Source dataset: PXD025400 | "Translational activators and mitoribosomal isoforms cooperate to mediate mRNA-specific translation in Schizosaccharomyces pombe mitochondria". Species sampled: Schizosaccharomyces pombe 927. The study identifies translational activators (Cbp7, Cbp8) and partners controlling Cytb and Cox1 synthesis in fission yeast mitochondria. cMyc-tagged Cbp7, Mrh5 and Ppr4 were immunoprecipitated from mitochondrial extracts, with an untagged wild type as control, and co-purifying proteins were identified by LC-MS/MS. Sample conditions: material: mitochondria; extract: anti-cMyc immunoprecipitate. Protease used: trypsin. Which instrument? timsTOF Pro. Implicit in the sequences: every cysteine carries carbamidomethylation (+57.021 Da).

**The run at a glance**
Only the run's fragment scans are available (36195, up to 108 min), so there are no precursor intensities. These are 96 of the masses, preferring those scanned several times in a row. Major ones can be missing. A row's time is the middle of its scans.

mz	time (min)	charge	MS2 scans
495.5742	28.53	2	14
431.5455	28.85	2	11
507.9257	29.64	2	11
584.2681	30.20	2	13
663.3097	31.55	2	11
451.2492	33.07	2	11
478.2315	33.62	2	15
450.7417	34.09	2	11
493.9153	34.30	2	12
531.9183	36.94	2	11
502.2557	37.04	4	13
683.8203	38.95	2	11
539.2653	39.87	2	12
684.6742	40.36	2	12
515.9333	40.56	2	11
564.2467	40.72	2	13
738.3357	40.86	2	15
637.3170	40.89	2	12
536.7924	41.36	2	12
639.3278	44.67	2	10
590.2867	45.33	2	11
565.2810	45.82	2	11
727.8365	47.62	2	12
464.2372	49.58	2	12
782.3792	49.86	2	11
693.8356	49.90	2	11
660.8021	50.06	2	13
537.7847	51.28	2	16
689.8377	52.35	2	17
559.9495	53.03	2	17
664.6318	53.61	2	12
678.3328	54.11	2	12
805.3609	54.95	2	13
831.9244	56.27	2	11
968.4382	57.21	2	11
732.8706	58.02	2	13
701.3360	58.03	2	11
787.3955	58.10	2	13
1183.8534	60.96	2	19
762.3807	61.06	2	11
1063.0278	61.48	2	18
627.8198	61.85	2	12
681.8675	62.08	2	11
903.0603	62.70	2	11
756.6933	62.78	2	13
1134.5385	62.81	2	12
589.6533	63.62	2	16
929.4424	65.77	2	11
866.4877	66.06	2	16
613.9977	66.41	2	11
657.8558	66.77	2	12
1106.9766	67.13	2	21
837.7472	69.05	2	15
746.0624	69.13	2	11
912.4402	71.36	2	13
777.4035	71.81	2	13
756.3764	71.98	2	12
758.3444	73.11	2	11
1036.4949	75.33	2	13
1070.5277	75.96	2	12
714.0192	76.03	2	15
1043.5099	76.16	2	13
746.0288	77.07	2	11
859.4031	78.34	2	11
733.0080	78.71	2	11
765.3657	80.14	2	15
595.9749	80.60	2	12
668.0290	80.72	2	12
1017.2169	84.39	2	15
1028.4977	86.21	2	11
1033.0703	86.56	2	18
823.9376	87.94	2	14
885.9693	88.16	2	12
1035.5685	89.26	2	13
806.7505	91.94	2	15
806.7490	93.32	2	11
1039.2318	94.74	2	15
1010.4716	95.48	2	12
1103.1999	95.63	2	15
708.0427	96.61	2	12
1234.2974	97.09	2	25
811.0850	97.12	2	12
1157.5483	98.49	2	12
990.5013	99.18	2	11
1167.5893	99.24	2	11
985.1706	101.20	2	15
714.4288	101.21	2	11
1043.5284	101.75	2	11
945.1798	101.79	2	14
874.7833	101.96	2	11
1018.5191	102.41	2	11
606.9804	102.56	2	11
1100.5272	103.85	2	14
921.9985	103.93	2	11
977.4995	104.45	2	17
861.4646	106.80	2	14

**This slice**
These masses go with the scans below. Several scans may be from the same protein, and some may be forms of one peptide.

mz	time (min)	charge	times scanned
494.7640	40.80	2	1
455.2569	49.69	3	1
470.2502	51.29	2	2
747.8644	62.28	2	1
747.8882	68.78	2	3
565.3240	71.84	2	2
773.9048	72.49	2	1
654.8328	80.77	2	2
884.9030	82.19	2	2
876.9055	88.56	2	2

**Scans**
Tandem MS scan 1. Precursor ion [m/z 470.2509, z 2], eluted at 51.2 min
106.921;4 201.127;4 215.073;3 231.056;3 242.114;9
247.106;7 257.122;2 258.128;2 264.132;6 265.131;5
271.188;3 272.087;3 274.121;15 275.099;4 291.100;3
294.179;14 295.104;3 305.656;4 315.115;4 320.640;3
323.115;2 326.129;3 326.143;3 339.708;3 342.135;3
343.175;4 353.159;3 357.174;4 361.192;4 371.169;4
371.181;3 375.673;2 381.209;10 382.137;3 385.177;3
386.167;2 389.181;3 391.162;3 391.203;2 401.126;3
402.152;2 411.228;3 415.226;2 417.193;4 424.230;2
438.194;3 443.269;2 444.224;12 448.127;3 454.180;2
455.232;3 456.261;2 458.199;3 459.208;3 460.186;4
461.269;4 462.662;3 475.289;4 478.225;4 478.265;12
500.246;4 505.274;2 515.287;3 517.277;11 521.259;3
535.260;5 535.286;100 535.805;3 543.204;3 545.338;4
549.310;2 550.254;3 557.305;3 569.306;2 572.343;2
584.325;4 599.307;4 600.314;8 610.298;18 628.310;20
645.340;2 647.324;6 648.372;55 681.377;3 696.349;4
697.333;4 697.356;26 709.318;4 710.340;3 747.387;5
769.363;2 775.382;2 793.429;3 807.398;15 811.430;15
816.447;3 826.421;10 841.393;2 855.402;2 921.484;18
Peak annotations: 294.179: y2, 381.209: y3, 478.265: y4, 535.286: y5, 648.372: y6, 811.430: y7, 517.277: y5-H2O, 793.429: y7-H2O, 274.121: b2-H2O, 275.099: b2-NH3, 444.224: b4-H2O, 628.310: b6-H2O, 775.382: b7-H2O, 264.132: a2, 242.114: int. GPS, 389.181: int. GPSF
Sequences that fit:
- QYLGPSFK, probability 0.99

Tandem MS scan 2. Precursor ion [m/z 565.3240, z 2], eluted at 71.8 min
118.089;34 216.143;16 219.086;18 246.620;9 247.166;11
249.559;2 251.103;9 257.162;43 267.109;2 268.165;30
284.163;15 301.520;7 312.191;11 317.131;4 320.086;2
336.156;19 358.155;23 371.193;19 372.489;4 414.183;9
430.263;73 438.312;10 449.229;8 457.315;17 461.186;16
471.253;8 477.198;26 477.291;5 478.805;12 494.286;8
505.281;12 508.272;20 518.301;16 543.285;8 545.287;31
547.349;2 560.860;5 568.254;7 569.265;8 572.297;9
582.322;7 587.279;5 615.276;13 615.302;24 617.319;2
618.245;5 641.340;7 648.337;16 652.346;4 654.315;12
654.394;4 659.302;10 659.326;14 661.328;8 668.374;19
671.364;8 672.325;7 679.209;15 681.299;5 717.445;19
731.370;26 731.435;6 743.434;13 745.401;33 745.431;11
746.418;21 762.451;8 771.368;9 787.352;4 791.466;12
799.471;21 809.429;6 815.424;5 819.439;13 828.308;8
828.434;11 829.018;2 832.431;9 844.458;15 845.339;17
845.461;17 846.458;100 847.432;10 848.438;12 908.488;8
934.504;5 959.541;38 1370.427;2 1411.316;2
Peak annotations: no ion series assigned
Sequences that fit: unknown

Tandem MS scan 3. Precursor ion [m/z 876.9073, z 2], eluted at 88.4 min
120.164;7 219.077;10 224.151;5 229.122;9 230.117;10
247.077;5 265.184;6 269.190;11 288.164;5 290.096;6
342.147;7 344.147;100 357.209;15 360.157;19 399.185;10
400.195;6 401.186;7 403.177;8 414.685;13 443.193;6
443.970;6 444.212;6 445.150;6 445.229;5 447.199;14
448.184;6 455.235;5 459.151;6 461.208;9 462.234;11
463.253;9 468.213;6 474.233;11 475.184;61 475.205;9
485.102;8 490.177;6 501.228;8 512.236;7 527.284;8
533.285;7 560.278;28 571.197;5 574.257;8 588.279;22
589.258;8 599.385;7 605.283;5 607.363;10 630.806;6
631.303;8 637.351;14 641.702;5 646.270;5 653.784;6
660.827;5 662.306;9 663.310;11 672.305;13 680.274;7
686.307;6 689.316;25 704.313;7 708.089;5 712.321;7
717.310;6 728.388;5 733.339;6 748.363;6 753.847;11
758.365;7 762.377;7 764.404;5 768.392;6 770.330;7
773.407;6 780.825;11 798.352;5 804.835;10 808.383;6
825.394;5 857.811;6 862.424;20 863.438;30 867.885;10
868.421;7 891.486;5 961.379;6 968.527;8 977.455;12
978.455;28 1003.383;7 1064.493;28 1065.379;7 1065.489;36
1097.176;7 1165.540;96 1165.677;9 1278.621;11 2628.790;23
Peak annotations: 462.234: y3, 662.306: y5, 862.424: y7, 977.455: y8, 1064.493: y9, 1165.540: y10, 1278.621: y11, 229.122: b2, 344.147: b3, 475.184: b4, 588.279: b5, 689.316: b6, 758.365: y6-NH3, 574.257: y10-H2O^2, 630.806: y11-H2O^2, 631.303: y11-NH3^2, 753.847: y13-H2O^2, 560.278: a5, 867.885: prec-H2O^2, 290.096: int. SDS, 360.157: int. IDM, 461.208: int. DMLT, 1065.489: y9+i
Sequences that fit:
- DIDMLTSDSLEAEWK, probability 0.99

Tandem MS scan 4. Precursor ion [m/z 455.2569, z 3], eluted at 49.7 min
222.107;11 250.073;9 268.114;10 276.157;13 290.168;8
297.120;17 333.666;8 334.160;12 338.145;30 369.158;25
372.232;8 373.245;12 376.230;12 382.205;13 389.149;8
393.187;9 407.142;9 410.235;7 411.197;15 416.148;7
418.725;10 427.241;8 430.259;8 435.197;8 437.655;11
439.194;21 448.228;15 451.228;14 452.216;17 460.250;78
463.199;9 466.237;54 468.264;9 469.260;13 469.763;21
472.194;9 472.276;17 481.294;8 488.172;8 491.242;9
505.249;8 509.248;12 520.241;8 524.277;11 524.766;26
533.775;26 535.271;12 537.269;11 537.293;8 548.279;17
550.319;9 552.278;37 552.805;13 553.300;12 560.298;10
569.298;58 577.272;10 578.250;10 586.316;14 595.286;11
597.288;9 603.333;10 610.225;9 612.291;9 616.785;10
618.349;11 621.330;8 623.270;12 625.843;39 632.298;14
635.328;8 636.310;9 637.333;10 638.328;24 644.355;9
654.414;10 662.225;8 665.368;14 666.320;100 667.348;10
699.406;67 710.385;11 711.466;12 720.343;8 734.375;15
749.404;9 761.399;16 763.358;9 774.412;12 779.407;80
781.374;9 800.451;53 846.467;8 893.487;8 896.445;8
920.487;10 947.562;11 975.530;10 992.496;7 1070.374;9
Peak annotations: 276.157: y2, 472.276: y4, 586.316: y5, 699.406: y6, 800.451: y7, 469.260: y8^2, 533.775: y9^2, 569.298: y10^2, 625.843: y11^2, 665.368: b6, 920.487: y8-NH3, 460.250: y8-H2O^2, 524.766: y9-H2O^2, 560.298: y10-H2O^2, 338.145: int. AEH, 439.194: int. AEHT, 451.228: int. LAEH
Sequences that fit:
- LLAEHTLNPVEK, probability 0.99

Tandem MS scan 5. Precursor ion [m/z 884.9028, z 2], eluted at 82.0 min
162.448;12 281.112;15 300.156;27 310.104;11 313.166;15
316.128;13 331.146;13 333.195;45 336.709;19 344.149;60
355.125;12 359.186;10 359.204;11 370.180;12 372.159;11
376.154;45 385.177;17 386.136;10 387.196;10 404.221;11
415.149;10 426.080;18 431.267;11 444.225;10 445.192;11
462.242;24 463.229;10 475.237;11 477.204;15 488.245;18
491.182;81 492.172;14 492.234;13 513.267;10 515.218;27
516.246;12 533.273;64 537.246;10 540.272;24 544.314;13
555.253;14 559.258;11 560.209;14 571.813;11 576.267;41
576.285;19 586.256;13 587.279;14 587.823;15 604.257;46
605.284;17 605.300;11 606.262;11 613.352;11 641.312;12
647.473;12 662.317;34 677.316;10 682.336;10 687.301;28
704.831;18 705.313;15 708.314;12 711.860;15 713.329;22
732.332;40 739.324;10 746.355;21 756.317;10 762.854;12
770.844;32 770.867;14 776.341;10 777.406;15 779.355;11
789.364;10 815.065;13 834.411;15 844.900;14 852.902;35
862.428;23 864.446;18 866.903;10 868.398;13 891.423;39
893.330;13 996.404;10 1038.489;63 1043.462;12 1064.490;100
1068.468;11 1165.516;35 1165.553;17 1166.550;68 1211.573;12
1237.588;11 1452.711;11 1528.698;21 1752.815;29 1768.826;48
Compared with scan 3, this peptide measures about 15.99 Da heavier. Recurring here: that scan's b3, y3, y5, y7, y9 and y10. Moved by the same mass: scan 3's b4 to 491.182, b5 to 604.257, b6 to 705.313.
Peak annotations: 333.195: y2, 462.242: y3, 533.273: y4, 662.317: y5, 862.428: y7, 1064.490: y9, 1165.553: y10, 713.329: y12^2, 770.844: y13^2, 344.149: b3, 491.182: b4, 604.257: b5, 705.313: b6, 444.225: y3-H2O, 516.246: y4-NH3, 704.831: y12-NH3^2, 586.256: b5-H2O, 641.312: b6-CH4SO, 687.301: b6-H2O, 576.267: a5, 677.316: a6, 852.902: prec-CH4SO^2, 376.154: int. IDM[+15.9949], 445.192: int. DSLE, 477.204: int. DM[+15.9949]LT
Sequences that fit:
- DIDM[+15.9949]LTSDSLEAEWK, probability 0.99

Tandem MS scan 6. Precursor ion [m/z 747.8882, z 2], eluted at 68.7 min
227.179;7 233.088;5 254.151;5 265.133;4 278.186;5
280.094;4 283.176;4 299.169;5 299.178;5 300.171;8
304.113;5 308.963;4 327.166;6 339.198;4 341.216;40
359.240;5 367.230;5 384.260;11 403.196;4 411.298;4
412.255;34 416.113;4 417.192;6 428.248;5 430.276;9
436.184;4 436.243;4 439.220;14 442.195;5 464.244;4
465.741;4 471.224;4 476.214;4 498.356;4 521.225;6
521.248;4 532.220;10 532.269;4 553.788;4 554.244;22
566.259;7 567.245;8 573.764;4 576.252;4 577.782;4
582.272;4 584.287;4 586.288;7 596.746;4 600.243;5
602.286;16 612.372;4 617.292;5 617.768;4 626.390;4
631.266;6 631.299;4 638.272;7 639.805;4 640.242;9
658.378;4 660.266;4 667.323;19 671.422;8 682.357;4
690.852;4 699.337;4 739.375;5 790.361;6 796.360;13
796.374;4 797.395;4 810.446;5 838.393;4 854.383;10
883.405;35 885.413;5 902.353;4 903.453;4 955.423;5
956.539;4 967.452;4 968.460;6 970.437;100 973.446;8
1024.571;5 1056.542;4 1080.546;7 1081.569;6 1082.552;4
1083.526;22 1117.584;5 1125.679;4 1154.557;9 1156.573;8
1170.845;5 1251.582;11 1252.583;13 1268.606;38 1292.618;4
Peak annotations: 439.220: y3, 554.244: y4, 667.323: y5, 796.374: y6, 883.405: y7, 970.437: y8, 1083.526: y9, 1154.557: y10, 577.782: y10^2, 1268.606: y11, 341.216: b3, 412.255: b4, 612.372: b6, 1251.582: y11-NH3, 384.260: a4, 739.375: prec-NH3^2, 299.169: int. INA, 304.113: int. SSE, 521.225: int. EIDY, 1252.583: y11-NH3+i
Sequences that fit:
- LINALSSEIDYEK, probability 0.99

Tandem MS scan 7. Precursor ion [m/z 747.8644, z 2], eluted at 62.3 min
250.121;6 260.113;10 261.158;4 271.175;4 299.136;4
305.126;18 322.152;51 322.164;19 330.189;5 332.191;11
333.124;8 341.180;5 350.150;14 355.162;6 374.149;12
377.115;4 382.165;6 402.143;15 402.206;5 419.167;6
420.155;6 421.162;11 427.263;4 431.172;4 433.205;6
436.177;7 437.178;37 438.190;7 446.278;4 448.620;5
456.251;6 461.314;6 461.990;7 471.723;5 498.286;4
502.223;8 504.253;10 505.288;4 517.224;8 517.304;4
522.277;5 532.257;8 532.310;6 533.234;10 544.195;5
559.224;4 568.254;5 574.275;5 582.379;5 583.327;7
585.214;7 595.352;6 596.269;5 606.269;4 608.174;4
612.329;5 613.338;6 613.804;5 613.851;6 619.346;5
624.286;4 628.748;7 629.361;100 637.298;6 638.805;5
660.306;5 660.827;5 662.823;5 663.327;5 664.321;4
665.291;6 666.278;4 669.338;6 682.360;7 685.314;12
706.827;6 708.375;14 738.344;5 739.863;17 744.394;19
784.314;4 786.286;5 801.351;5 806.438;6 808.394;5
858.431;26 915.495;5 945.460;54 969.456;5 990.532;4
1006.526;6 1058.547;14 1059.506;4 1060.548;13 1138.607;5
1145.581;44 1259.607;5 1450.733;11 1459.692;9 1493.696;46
Peak annotations: 261.158: y2, 332.191: y3, 532.310: y5, 629.361: y6, 744.394: y7, 858.431: y8, 945.460: y9, 1058.547: y10, 1145.581: y11, 350.150: b2, 437.178: b3, 637.298: b5, 427.263: y4-H2O, 612.329: y6-NH3, 419.167: b3-H2O, 532.257: b4-H2O, 322.152: a2
Sequences that fit:
- WYSISNDPSLANK, probability 0.99

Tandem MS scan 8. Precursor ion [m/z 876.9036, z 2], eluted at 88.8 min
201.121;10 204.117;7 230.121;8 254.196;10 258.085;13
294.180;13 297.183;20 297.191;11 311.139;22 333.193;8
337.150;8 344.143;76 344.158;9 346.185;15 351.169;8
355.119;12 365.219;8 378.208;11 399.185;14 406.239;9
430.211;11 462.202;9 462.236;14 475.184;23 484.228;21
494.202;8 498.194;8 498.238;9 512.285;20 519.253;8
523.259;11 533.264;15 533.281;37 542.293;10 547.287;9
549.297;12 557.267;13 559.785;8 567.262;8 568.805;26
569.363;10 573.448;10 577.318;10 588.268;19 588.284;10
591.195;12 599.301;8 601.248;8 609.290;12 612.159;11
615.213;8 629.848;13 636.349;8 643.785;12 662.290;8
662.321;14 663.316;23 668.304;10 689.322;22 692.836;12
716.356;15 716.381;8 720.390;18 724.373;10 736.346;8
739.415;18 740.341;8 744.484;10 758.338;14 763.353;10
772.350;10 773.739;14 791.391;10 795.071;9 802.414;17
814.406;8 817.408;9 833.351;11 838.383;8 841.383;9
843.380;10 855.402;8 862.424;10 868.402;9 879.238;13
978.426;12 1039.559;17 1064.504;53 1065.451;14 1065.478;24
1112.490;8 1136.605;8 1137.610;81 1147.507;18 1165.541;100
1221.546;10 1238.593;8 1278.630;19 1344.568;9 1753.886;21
Same precursor as scan 3 and at about the same time. The peaks in common include that scan's b5, b6, y3, y5, y7, y9, y10 and y11.
Peak annotations: 333.193: y2, 462.236: y3, 533.264: y4, 662.321: y5, 862.424: y7, 1064.504: y9, 1165.541: y10, 1278.630: y11, 344.143: b3, 475.184: b4, 588.268: b5, 689.322: b6, 978.426: b9, 1147.507: y10-H2O, 758.338: b7-H2O, 201.121: a2, 868.402: prec-NH3^2
Sequences that fit:
- DIDMLTSDSLEAEWK, probability 0.99

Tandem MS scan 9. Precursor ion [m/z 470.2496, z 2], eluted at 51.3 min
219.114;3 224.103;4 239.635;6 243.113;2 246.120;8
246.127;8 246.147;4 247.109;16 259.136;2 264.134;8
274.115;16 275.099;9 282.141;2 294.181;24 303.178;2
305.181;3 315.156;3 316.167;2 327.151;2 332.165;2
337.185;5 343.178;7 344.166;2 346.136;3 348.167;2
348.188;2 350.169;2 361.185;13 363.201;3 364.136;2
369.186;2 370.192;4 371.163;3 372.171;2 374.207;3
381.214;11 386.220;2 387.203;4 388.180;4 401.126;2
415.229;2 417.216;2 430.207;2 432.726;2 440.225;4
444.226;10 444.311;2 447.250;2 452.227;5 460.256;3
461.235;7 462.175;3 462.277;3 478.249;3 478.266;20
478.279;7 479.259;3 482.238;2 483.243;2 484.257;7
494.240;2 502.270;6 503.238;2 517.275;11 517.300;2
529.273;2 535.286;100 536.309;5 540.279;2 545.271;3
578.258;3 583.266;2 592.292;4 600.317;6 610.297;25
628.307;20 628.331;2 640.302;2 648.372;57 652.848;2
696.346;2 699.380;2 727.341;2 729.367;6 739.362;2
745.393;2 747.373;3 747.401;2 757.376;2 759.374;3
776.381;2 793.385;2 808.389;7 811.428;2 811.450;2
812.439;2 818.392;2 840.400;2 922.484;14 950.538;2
Same precursor as scan 1 and at about the same time. Recurring here: scan 1's y2, y3, y4, y5, y6 and y7.
Peak annotations: 294.181: y2, 381.214: y3, 478.266: y4, 239.635: y4^2, 535.286: y5, 648.372: y6, 811.428: y7, 793.385: b7, 363.201: y3-H2O, 460.256: y4-H2O, 461.235: y4-NH3, 517.275: y5-H2O, 274.115: b2-H2O, 275.099: b2-NH3, 387.203: b3-H2O, 388.180: b3-NH3, 444.226: b4-H2O, 628.307: b6-H2O, 264.134: a2
Sequences that fit:
- QYLGPSFK, probability 0.99

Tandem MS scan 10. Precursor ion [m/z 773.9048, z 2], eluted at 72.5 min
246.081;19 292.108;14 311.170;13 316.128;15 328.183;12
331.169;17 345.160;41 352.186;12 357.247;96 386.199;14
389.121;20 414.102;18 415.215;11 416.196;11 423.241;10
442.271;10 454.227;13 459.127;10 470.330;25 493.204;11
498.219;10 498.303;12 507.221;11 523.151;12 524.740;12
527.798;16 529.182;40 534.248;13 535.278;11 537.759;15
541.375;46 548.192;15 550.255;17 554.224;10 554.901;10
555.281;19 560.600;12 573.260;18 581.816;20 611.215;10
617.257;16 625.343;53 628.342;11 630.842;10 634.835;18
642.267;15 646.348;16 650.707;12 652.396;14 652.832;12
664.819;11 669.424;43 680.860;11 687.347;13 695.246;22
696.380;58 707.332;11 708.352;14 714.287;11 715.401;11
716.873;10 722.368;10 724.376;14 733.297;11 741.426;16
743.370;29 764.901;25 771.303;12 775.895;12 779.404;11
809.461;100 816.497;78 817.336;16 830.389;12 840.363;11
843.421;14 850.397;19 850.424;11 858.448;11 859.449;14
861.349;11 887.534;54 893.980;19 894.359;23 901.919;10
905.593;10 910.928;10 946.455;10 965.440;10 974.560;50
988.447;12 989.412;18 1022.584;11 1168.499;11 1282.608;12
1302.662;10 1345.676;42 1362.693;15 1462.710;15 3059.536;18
Peak annotations: 357.247: y3, 470.330: y4, 541.375: y5, 669.424: y6, 816.497: y7, 887.534: y8, 974.560: y9, 1362.693: y12, 345.160: b3, 652.396: y6-NH3, 1345.676: y12-NH3, 642.267: b6-H2O, 714.287: b7-NH3, 861.349: b8-NH3, 988.447: b9-H2O, 989.412: b9-NH3, 764.901: prec-H2O^2, 389.121: int. CNN
Sequences that fit:
- ALCNNSAFQALPIK, probability 0.99

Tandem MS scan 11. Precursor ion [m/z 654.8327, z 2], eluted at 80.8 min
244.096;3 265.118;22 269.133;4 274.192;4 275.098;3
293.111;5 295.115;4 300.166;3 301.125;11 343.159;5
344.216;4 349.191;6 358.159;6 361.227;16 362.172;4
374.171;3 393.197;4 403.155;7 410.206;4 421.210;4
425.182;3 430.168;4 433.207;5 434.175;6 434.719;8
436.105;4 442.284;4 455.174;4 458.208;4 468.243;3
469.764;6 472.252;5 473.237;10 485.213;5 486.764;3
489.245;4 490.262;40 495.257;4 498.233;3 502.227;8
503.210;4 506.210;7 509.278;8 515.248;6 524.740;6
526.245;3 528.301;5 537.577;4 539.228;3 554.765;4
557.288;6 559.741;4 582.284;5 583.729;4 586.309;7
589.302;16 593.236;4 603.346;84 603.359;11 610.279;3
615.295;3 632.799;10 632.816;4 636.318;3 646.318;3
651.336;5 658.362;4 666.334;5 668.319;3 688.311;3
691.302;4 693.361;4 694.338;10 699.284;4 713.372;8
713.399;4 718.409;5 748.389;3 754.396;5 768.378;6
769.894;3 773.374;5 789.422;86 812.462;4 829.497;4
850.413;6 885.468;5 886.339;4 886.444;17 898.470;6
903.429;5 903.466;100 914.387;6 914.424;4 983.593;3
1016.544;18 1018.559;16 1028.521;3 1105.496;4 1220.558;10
Peak annotations: 274.192: y2, 490.262: y4, 603.346: y5, 789.422: y6, 903.466: y7, 1016.544: y8, 293.111: b2, 472.252: y4-H2O, 473.237: y4-NH3, 586.309: y5-NH3, 885.468: y7-H2O, 886.444: y7-NH3, 275.098: b2-H2O, 502.227: b4-H2O, 503.210: b4-NH3, 688.311: b5-H2O, 265.118: a2, 646.318: prec-NH3^2
Sequences that fit:
- EYINWLESVR, probability 0.99

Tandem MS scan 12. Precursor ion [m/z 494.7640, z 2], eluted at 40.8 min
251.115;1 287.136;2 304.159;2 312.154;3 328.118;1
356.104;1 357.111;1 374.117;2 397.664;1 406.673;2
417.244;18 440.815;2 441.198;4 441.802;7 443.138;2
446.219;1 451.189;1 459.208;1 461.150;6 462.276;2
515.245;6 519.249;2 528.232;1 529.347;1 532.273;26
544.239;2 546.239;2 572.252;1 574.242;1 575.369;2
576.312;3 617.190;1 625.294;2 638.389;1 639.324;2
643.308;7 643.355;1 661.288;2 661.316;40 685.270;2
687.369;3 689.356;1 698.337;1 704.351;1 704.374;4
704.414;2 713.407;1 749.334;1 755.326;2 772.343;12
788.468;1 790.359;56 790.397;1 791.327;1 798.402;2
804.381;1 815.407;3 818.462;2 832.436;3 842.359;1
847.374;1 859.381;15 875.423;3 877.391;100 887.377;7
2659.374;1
Peak annotations: 462.276: y4, 576.312: y5, 704.374: y6, 832.436: y7, 815.407: y7-NH3
Sequences that fit:
- GVQQNPFAK, probability 0.70
Likely co-fragmented peptide: LSEEDIER [z=2] - 304.159: y2, 417.244: y3, 459.208: b4, 532.273: y4, 661.316: y5, 790.359: y6, 877.391: y7

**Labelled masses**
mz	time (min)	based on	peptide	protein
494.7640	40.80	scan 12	GVQQNPFAK (uncertain)	SPAC1783.01, if the peptide is right
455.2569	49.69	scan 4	LLAEHTLNPVEK	SPAC1783.01
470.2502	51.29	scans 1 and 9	QYLGPSFK	SPBC776.07
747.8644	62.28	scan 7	WYSISNDPSLANK	SPAC1783.01
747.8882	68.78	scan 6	LINALSSEIDYEK	SPBC776.07
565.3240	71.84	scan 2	not assigned	-
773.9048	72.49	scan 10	ALCNNSAFQALPIK	SPAC1783.01
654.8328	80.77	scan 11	EYINWLESVR	SPBC776.07
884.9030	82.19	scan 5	DIDM[+15.9949]LTSDSLEAEWK	SPBC776.07
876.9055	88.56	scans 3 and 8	DIDMLTSDSLEAEWK	SPBC776.07

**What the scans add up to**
- Scans 1, 3, 5, 6, 8, 9 and 11: 4 peptides of Mitochondrial acidic protein mam33 (SPBC776.07, O94675). These scans cover residues 61-73, 193-207, 211-218 and 256-265 of its 269 residues.
- Scans 4, 7 and 10: 3 peptides of Uncharacterized FAD-binding protein C1783.01 (SPAC1783.01, Q9US28). These scans cover residues 93-106, 284-295 and 349-361 of its 583 residues. Scan 12 may belong here too.